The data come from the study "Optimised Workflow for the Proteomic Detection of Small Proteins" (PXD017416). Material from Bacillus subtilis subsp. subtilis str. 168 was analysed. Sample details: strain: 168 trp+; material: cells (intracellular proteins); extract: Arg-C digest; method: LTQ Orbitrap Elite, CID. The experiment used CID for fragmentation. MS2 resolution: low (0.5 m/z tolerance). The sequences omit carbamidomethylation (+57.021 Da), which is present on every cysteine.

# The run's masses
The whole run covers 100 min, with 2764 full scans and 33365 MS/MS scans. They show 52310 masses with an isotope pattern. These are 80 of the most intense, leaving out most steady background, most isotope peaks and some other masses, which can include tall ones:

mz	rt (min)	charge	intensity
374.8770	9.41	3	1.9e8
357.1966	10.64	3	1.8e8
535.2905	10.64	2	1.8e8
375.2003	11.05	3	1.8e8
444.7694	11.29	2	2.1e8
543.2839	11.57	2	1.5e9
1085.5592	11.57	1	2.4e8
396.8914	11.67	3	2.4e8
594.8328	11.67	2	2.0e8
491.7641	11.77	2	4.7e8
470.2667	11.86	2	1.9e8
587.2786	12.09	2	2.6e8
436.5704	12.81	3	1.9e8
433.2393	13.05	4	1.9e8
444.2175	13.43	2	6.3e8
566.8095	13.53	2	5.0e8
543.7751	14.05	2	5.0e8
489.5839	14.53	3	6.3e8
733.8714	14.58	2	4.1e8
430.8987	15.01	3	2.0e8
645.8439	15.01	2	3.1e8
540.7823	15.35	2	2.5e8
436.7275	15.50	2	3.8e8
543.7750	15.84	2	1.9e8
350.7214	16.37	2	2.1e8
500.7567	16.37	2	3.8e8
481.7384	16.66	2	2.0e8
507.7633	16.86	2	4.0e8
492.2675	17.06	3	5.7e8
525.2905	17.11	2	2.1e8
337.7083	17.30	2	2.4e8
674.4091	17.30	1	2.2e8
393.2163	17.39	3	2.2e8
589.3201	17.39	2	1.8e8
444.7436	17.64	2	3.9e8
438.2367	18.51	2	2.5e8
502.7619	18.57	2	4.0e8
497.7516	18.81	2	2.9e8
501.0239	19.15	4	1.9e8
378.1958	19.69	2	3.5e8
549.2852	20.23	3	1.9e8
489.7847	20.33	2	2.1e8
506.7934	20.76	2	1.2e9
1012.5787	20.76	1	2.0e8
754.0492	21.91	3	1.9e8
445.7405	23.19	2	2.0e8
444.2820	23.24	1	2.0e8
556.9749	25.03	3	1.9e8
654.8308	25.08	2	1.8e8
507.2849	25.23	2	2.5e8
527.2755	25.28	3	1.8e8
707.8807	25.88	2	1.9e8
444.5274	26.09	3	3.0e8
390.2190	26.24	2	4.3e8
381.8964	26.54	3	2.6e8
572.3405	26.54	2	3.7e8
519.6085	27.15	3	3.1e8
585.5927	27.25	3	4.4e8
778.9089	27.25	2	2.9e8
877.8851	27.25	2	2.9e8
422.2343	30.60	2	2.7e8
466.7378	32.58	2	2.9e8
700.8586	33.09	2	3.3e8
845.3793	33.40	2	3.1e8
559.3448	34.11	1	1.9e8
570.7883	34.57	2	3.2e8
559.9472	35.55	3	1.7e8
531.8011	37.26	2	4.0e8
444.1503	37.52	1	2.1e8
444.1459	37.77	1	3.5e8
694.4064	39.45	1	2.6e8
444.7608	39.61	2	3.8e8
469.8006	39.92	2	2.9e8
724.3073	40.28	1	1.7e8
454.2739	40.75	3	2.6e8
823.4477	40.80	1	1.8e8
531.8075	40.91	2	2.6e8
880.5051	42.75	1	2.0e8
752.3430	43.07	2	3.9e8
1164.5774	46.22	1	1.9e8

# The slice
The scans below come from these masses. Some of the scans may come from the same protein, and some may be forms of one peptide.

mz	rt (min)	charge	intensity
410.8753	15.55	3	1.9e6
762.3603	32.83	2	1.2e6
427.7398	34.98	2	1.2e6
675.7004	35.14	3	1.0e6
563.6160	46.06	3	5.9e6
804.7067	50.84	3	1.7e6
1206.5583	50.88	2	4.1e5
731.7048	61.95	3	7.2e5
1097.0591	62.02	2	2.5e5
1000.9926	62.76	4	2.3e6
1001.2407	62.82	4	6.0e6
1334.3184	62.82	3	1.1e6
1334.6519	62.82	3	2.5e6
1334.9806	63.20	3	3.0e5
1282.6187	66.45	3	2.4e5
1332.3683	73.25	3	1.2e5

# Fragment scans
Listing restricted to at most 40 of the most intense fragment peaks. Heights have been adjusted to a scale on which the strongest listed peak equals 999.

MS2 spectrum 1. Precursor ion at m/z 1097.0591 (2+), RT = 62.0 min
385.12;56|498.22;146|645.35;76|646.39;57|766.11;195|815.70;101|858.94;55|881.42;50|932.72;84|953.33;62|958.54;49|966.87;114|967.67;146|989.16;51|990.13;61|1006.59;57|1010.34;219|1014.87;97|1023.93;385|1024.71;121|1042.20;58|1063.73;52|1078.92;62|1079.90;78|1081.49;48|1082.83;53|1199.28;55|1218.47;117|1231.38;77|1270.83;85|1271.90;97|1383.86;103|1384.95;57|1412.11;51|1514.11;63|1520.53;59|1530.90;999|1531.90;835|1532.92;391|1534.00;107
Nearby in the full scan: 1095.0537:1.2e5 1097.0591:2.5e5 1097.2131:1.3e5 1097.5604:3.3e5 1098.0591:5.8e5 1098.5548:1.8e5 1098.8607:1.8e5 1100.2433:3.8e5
Fragment assignments: {"y12+": 1530.90, "y12+ M+1": 1531.90, "b17++": 1023.93, "y8+": 1010.34, "y12++": 766.11, "y13++": 815.70, "y10+": 1270.83, "y15++": 932.72, "b6-H2O+": 645.35, "y14++": 858.94, "y16++": 989.16, "y7+": 881.42}
Top candidate: SELFSVPYFIENLKQHIE
Posterior probability: 99%
Protein: Uncharacterized protein YvfG (yvfG, P71066)

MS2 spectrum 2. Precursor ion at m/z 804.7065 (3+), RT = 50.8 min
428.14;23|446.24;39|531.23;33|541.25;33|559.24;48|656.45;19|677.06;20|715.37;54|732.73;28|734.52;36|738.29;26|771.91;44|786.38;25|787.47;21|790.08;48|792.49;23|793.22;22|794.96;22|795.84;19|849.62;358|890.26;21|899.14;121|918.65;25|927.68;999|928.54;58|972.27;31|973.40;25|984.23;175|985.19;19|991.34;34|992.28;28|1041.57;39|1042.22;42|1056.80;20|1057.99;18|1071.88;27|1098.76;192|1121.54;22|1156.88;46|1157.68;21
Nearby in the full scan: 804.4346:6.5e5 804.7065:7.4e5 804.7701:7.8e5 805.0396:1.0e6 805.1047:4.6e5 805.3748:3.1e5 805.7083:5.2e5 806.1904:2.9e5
Fragment assignments: {"y16++": 927.68, "y14++": 849.62, "y19++": 1098.76, "y17++": 984.23, "y15++": 899.14, "b7+": 715.37, "b5+": 559.24, "b4+": 446.24, "y18++": 1041.57, "y12++": 734.52, "b5-H2O+": 541.25, "b4-H2O+": 428.14, "y11++": 677.06}
Top candidate: SENDIGVTEDQFDDAVNFLKR
Posterior probability: 90%
Protein: Uncharacterized protein YjcQ (yjcQ, O31639)

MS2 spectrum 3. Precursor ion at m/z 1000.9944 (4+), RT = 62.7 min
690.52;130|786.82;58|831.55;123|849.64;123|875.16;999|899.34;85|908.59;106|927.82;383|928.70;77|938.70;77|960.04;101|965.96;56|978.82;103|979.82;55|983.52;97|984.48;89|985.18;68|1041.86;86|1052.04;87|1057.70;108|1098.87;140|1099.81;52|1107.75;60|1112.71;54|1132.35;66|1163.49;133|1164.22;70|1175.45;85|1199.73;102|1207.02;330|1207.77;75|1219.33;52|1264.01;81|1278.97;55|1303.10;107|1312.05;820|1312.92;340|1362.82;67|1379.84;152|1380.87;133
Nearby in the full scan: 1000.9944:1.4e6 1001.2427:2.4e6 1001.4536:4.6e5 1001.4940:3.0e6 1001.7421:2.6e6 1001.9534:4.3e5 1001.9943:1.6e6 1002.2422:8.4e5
Relative to scan 2, this peptide measures about 1588.85 Da heavier. Recurring here: scan 2's y14++, y15++, y16++, y18++ and y19++.
Fragment assignments: {"y23+++": 875.16, "y23++": 1312.05, "y16++": 927.82, "y21++": 1207.02, "b12+": 1379.84, "y19++": 1098.87, "b12+ M+1": 1380.87, "y20++": 1163.49, "b12++ or a6+": 690.52, "y14++": 849.64, "b7+": 831.55, "y28+++": 1057.70, "y24+++": 908.59, "b8+": 978.82, "y18++": 1041.86, "y15++": 899.34, "b9+": 1107.75, "b8+ M+1": 979.82, "b11+": 1278.97}
Top candidate: YAILKEIFEGNTPLSENDIGVTEDQFDDAVNFLKR
Posterior probability: 90%
Protein: Uncharacterized protein YjcQ (yjcQ, O31639)

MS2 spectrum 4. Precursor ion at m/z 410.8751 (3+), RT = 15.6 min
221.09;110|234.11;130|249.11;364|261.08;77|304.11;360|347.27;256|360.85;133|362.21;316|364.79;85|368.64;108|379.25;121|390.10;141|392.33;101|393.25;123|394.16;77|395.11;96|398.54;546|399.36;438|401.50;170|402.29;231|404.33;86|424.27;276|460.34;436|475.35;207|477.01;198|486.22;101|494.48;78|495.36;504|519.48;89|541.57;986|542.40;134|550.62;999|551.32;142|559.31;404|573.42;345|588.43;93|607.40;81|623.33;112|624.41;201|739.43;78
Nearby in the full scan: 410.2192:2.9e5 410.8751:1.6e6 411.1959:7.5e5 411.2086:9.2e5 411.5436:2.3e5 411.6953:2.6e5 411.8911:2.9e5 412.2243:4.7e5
Fragment assignments: {"y4+": 495.36, "y9++": 559.31, "b5++": 304.11, "y3+": 424.27, "b4-NH3+": 475.35, "y5+": 624.41, "b3+": 379.25, "b6++": 368.64, "b8++ or y8-H2O++": 486.22, "b7++": 404.33, "b5+": 607.40, "y6+": 739.43, "y2+": 261.08}
Top candidate: IQHLDEAYNK
Posterior probability: 99%
Protein: Uncharacterized protein YvfG (yvfG, P71066)

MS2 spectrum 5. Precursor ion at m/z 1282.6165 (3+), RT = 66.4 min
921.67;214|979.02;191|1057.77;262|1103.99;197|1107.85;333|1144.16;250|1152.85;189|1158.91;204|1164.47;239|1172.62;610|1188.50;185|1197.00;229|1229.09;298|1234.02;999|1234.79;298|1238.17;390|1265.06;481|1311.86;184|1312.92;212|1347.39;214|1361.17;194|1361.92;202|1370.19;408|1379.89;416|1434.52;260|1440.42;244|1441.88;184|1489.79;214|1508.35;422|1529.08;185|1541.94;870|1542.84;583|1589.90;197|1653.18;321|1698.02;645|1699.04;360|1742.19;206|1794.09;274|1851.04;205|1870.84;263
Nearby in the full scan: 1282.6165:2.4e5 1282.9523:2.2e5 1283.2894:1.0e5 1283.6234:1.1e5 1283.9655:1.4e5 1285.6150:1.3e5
Fragment assignments: {"y22++": 1234.02, "y13+": 1541.94, "y15+": 1698.02, "y13+ M+1": 1542.84, "y27++": 1508.35, "b12+": 1379.89, "y25++": 1370.19, "y15+ M+1": 1699.04, "b9+": 1107.85, "b32++ or y16-NH3+": 1794.09, "b21-H2O++": 1144.16, "y10+": 1197.00, "y8+": 921.67, "b12-H2O+ or y25-NH3++": 1361.92, "b20++": 1103.99, "b14+": 1589.90, "y11+": 1311.86}
Top candidate: YAILKEIFEGNTPLSEN(deam)DIGVTEDQFDDAVNFLK
Posterior probability: 45%
Other contenders: YAILKEIFEGNTPLSENDIGVTEDQ(deam)FDDAVNFLK 20%; YAILKEIFEGNTPLSENDIGVTEDQFDDAVN(deam)FLK 10%; anything else 25%
The doubt is over which residue is modified.
Protein: Uncharacterized protein YjcQ (yjcQ, O31639), if the peptide is right

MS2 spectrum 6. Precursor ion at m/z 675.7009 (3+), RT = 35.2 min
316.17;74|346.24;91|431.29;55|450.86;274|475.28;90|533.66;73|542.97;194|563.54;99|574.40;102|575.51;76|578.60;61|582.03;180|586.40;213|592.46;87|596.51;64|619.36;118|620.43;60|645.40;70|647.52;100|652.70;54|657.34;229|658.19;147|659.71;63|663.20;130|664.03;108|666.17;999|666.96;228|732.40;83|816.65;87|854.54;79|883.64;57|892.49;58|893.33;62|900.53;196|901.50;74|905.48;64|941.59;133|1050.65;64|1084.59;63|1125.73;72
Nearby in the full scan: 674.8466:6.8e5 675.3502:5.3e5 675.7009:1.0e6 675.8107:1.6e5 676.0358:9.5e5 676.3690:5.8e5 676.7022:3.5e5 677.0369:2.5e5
Fragment assignments: {"y8++": 450.86, "y11++": 586.40, "y8+": 900.53, "y10++": 542.97, "b8+": 941.59, "y5+": 619.36, "b12++": 647.52, "b10++": 563.54, "y6+": 732.40, "b7+": 854.54, "y8+ M+1": 901.50, "b10+": 1125.73, "b5+": 596.51, "y10+": 1084.59, "y5+ M+1": 620.43, "y16++": 892.49}
Top candidate: LQKLLEESPSPALDSEIR
Posterior probability: 90%
Protein: Biotin carboxylase 1 (accC1, P49787)

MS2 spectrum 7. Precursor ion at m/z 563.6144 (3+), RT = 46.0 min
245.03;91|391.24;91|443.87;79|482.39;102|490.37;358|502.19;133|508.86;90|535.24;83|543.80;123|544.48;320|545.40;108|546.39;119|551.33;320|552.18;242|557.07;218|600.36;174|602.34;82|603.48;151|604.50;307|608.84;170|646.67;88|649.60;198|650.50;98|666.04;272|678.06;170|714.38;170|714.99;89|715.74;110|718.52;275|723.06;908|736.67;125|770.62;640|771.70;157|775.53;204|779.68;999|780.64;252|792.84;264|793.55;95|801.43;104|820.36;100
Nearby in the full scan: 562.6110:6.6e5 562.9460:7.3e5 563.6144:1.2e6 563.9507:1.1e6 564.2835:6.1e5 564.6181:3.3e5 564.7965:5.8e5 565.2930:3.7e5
Fragment assignments: {"b4+": 490.37, "b10++": 544.48, "b12++": 666.04, "b11++": 608.84, "b13++": 714.38, "y10++": 543.80, "y14++": 801.43, "y5+": 602.34}
Top candidate: SWTDIVSAVKENPDK
Posterior probability: 60%
Other contenders: anything else 40%
Protein: Zinc metalloprotease (B4122_2661, A0AAP1E9T3), if the peptide is right

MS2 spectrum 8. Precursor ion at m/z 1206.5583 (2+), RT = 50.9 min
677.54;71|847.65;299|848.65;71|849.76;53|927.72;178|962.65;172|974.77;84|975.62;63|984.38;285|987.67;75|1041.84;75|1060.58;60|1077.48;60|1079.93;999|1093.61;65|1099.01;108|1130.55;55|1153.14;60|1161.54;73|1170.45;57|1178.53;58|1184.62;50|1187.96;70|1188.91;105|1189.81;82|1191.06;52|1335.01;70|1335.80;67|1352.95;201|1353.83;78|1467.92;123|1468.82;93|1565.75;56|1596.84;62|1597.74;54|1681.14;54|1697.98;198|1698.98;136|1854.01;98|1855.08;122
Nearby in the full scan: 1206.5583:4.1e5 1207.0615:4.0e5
Same neutral mass as scan 2, in a different charge state and at about the same time. The peaks in common include that scan's y16++, y17++, y18++ and y19++.
Fragment assignments: {"y7+": 847.65, "y17++": 984.38, "y11+": 1352.95, "y14+": 1697.98, "y16++": 927.72, "y8+": 962.65, "y14+ M+1": 1698.98, "y12+": 1467.92, "y16+ M+1": 1855.08, "y19++": 1099.01, "y16+": 1854.01, "y12+ M+1": 1468.82, "y11+ M+1": 1353.83, "y18++": 1041.84, "y7+ M+1": 848.65, "y5+": 677.54, "y13+": 1596.84, "b10+": 1060.58, "b14+": 1565.75, "y13+ M+1": 1597.74}
Top candidate: SENDIGVTEDQFDDAVNFLKR
Posterior probability: 99%
Protein: Uncharacterized protein YjcQ (yjcQ, O31639)

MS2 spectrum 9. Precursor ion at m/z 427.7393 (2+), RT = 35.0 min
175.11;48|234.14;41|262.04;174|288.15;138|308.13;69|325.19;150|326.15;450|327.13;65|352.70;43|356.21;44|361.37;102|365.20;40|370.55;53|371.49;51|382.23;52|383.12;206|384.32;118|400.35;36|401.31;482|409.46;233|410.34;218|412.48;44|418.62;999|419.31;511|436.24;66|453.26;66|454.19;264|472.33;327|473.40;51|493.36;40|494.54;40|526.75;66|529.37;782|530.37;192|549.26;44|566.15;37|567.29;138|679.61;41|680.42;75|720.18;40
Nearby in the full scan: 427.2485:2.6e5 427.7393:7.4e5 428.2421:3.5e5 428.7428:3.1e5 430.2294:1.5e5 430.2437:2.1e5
Fragment assignments: {"precursor-H2O++": 418.62, "y4+": 529.37, "y3+": 401.31, "b3+": 326.15, "b4+": 454.19, "y4+ M+1": 530.37, "b5+": 567.29, "y2+": 288.15, "b6+": 680.42, "b3-H2O+": 308.13, "b4-H2O+": 436.24, "y1+": 175.11, "b5-H2O+": 549.26}
Top candidate: NPNQLIR
Posterior probability: 80%
Other contenders: anything else 20%
Protein: PpsA plipastatin synthetase (ppsA, Q71EH5), if the peptide is right

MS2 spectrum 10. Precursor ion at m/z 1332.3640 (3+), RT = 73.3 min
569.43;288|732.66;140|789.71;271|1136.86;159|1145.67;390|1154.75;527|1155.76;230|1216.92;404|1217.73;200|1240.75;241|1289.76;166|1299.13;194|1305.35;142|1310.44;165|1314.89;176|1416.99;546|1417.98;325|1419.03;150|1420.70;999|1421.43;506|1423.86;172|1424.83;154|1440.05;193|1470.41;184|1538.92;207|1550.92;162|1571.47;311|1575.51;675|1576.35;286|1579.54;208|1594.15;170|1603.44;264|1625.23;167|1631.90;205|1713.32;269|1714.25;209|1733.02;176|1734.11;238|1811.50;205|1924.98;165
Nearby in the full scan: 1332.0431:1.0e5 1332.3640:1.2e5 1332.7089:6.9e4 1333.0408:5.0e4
Fragment assignments: {"y27++": 1420.70, "y30++": 1575.51, "b11+": 1154.75, "y5+": 569.43, "y7+": 789.71, "b33++": 1713.32, "b31++": 1603.44, "b11+ M+1": 1155.76, "b35++": 1811.50, "b32++": 1631.90, "y28++": 1470.41, "y31++": 1625.23, "b37++ or y37-NH3++": 1924.98, "b11-H2O+": 1136.86, "y6+": 732.66}
Top candidate: ETMKQAGVPIVPGSQGIIENVEEAVSLAN(deam)EIGYPVIIK via the M+1 peak
Posterior probability: 75%
Other contenders: anything else 25%
Protein: Biotin carboxylase 1 (accC1, P49787), if the peptide is right

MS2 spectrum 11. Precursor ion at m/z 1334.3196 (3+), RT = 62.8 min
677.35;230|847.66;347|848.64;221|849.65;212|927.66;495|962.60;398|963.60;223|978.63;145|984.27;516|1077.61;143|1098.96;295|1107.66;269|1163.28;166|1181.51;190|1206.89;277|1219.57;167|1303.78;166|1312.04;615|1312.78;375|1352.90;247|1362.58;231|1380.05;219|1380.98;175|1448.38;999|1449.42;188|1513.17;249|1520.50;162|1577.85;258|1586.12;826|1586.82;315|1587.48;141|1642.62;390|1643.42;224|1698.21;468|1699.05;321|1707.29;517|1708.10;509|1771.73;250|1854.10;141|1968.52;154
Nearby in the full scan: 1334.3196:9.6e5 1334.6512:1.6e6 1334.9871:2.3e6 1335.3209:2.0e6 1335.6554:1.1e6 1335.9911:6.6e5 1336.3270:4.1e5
Same neutral mass as scan 3, in a different charge state and at about the same time. Shared peaks include that scan's b8+, b9+, y16++, y19++, y20++, y21++ and y23++.
Fragment assignments: {"y28++": 1586.12, "y23++": 1312.04, "y30++": 1707.29, "y17++": 984.27, "y16++": 927.66, "y8+": 962.60, "y29++": 1642.62, "y7+": 847.66, "y19++": 1098.96, "y21++": 1206.89, "b9+": 1107.66, "b28++": 1577.85, "y11+": 1352.90, "y24++": 1362.58, "y5+": 677.35, "y8+ M+1": 963.60, "y7+ M+1": 848.64, "b12+ or b25-H2O++": 1380.05, "y20++": 1163.28, "b27++": 1520.50, "b8+": 978.63, "y9+": 1077.61, "y16+": 1854.10}
Top candidate: YAILKEIFEGNTPLSENDIGVTEDQFDDAVNFLKR
Posterior probability: 99%
Protein: Uncharacterized protein YjcQ (yjcQ, O31639)

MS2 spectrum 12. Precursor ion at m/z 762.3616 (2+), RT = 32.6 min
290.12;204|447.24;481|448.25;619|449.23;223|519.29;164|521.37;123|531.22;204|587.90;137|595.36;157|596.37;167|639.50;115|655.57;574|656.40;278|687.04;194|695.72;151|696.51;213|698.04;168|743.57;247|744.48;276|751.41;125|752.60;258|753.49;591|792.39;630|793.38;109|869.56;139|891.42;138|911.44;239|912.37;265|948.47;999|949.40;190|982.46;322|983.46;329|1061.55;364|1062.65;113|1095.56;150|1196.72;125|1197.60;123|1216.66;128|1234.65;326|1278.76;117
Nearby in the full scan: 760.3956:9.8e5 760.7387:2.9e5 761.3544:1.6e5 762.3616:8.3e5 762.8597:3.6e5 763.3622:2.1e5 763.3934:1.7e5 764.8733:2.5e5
Fragment assignments: {"y8+": 948.47, "y6+": 792.39, "precursor-H2O++": 753.49, "y9+": 1061.55, "b11+": 1234.65, "y2+": 290.12, "y9++": 531.22, "y8+ M+1": 949.40, "y12++": 698.04, "b8+": 869.56, "y7+": 891.42, "y10++": 587.90, "b11-H2O+": 1216.66, "y9+ M+1": 1062.65, "y6+ M+1": 793.38}
Top candidate: EGYIIGVHYSDDR
Posterior probability: 99%
Protein: Uncharacterized protein YjcQ (yjcQ, O31639)

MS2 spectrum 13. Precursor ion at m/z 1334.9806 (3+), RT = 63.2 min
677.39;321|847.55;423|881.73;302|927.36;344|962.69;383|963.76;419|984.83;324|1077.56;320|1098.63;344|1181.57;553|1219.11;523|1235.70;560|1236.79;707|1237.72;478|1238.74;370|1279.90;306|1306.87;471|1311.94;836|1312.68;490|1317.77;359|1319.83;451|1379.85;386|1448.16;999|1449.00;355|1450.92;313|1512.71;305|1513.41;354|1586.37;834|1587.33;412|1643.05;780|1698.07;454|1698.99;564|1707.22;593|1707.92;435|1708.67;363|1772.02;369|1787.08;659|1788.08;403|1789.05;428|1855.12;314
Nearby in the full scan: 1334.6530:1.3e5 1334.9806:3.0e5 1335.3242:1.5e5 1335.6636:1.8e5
Fragment assignments: {"y26++": 1448.16, "y23++": 1311.94, "y28++": 1586.37, "y29++": 1643.05, "y30++": 1707.22, "y14+ M+1": 1698.99, "y31+++": 1181.57, "y32+++": 1219.11, "y14+": 1698.07, "y7+": 847.55, "y8+": 962.69, "y19++": 1098.63, "y5+": 677.39, "y9+": 1077.56, "b11+": 1279.90, "y27++": 1512.71}
Top candidate: YAILKEIFEGN(deam)TPLSENDIGVTEDQFDDAVNFLKR via the M+1 peak
Posterior probability: 50%
Other contenders: YAILKEIFEGNTPLSEN(deam)DIGVTEDQFDDAVNFLKR via the M+1 peak 25%; YAILKEIFEGNTPLSENDIGVTEDQ(deam)FDDAVNFLKR via the M+1 peak 10%
Protein: Uncharacterized protein YjcQ (yjcQ, O31639)

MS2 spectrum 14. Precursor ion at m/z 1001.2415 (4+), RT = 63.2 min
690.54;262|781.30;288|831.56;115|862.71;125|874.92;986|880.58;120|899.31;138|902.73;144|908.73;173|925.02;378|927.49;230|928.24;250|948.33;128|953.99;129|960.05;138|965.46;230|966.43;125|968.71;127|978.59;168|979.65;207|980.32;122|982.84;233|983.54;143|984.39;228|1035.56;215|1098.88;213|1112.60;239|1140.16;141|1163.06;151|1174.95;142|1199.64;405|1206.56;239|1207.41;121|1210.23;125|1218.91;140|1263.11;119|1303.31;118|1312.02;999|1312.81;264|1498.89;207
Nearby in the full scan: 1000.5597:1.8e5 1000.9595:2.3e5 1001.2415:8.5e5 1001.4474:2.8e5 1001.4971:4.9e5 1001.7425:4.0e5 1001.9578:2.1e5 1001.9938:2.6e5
Fragment assignments: {"y23++": 1312.02, "y23+++": 874.92, "y21++ or y10-H2O+": 1206.56, "y16++": 927.49, "y17++": 984.39, "y19++": 1098.88, "y24+++": 908.73, "b8+": 978.59, "y20++": 1163.06, "y32+++": 1218.91, "y22++": 1263.11, "b7+": 831.56}
Top candidate: YAILKEIFEGNTPLSENDIGVTEDQFDDAVNFLKR via the M+1 peak
Posterior probability: 50%
Other contenders: YAILKEIFEGN(deam)TPLSENDIGVTEDQFDDAVNFLKR 15%; YAILKEIFEGNTPLSENDIGVTEDQ(deam)FDDAVNFLKR 5%; YAILKEIFEGNTPLSENDIGVTEDQFDDAVN(deam)FLKR 5%; anything else 25%
Protein: Uncharacterized protein YjcQ (yjcQ, O31639), if the peptide is right

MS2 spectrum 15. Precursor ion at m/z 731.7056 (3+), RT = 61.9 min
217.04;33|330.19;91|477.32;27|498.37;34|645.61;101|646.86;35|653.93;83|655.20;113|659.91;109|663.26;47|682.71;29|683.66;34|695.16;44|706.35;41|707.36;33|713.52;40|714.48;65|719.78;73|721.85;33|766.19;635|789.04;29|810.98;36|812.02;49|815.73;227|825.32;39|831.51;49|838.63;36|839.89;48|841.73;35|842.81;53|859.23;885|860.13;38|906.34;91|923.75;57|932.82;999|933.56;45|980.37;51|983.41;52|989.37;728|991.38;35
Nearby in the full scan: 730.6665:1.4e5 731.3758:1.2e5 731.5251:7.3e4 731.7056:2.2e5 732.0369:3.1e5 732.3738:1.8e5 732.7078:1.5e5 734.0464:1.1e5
Same neutral mass as scan 1, in a different charge state and at about the same time. Shared peaks include scan 1's y12++, y13++, y14++, y15++ and y16++.
Fragment assignments: {"y15++": 932.82, "y14++": 859.23, "y16++": 989.37, "y12++": 766.19, "y13++": 815.73, "y16+++": 659.91, "b3+": 330.19, "b8-NH3+": 906.34, "y16-H2O+++": 653.93, "b6+": 663.26, "b2+": 217.04, "b4+": 477.32}
Top candidate: SELFSVPYFIENLKQHIE
Posterior probability: 90%
Protein: Uncharacterized protein YvfG (yvfG, P71066)

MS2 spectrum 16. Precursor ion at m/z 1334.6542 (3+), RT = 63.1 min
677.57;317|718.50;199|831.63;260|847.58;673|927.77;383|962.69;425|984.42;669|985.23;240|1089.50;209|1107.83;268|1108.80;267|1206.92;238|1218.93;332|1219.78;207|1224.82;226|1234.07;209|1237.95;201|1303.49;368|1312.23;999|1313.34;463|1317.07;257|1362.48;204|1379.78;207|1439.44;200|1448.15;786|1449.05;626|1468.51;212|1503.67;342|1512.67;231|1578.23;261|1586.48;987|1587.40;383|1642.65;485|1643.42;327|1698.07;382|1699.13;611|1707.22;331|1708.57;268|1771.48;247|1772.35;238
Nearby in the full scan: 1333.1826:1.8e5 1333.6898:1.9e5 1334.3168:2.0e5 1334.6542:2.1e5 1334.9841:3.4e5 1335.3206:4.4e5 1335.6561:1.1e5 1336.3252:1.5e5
Against scan 3, the neutral mass is about 0.99 Da heavier. Shared peaks include that scan's b7+, b9+, b12+ and y23++.
Fragment assignments: {"y23++": 1312.23, "y28++": 1586.48, "y26++": 1448.15, "y7+": 847.58, "y17++": 984.42, "y29++": 1642.65, "y8+": 962.69, "y30++": 1707.22, "y5+": 677.57, "b9+": 1107.83, "b28++": 1578.23, "b7+": 831.63, "y31++": 1771.48, "y27++ or b27-NH3++": 1512.67, "y10+": 1224.82, "b12+": 1379.78, "y26-H2O++": 1439.44, "b6+": 718.50}
Top candidate: YAILKEIFEGNTPLSENDIGVTEDQ(deam)FDDAVNFLKR
Posterior probability: 85%
Other contenders: YAILKEIFEGNTPLSEN(deam)DIGVTEDQFDDAVNFLKR 5%
The doubt is over which residue is modified.
Protein: Uncharacterized protein YjcQ (yjcQ, O31639)

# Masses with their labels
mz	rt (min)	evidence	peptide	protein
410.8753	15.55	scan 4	IQHLDEAYNK	yvfG
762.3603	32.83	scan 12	EGYIIGVHYSDDR	yjcQ
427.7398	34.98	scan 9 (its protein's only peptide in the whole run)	NPNQLIR (uncertain)	ppsA, if the peptide is right (rests on one peptide)
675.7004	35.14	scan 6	LQKLLEESPSPALDSEIR	accC1
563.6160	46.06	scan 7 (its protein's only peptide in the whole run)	SWTDIVSAVKENPDK (uncertain)	Zinc metalloprotease (A0AAP1E9T3), if the peptide is right (rests on one peptide)
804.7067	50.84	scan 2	SENDIGVTEDQFDDAVNFLKR	yjcQ
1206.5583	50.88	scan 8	SENDIGVTEDQFDDAVNFLKR	yjcQ
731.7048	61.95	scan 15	SELFSVPYFIENLKQHIE	yvfG
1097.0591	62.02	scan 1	SELFSVPYFIENLKQHIE	yvfG
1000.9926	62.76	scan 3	YAILKEIFEGNTPLSENDIGVTEDQFDDAVNFLKR	yjcQ
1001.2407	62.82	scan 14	YAILKEIFEGNTPLSENDIGVTEDQFDDAVNFLKR via the M+1 peak (only a guess)	yjcQ, if the peptide is right
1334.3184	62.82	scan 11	YAILKEIFEGNTPLSENDIGVTEDQFDDAVNFLKR	yjcQ
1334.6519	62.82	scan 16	YAILKEIFEGNTPLSENDIGVTEDQ(deam)FDDAVNFLKR (site uncertain)	yjcQ
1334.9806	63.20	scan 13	YAILKEIFEGN(deam)TPLSENDIGVTEDQFDDAVNFLKR via the M+1 peak (uncertain)	yjcQ
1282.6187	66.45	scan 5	YAILKEIFEGNTPLSEN(deam)DIGVTEDQFDDAVNFLK (only a guess)	yjcQ, if the peptide is right
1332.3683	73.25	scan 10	ETMKQAGVPIVPGSQGIIENVEEAVSLAN(deam)EIGYPVIIK via the M+1 peak (uncertain)	accC1, if the peptide is right

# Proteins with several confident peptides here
- Scans 1, 4 and 15: 2 peptides of Uncharacterized protein YvfG (yvfG, P71066). These scans cover residues 2-19 and 56-65 of its 72 residues.
- Scans 2, 3, 8, 11, 12, 13 and 16: 3 peptides of Uncharacterized protein YjcQ (yjcQ, O31639). These scans cover residues 8-55 of its 94 residues. Scans 5 and 14 may belong here too.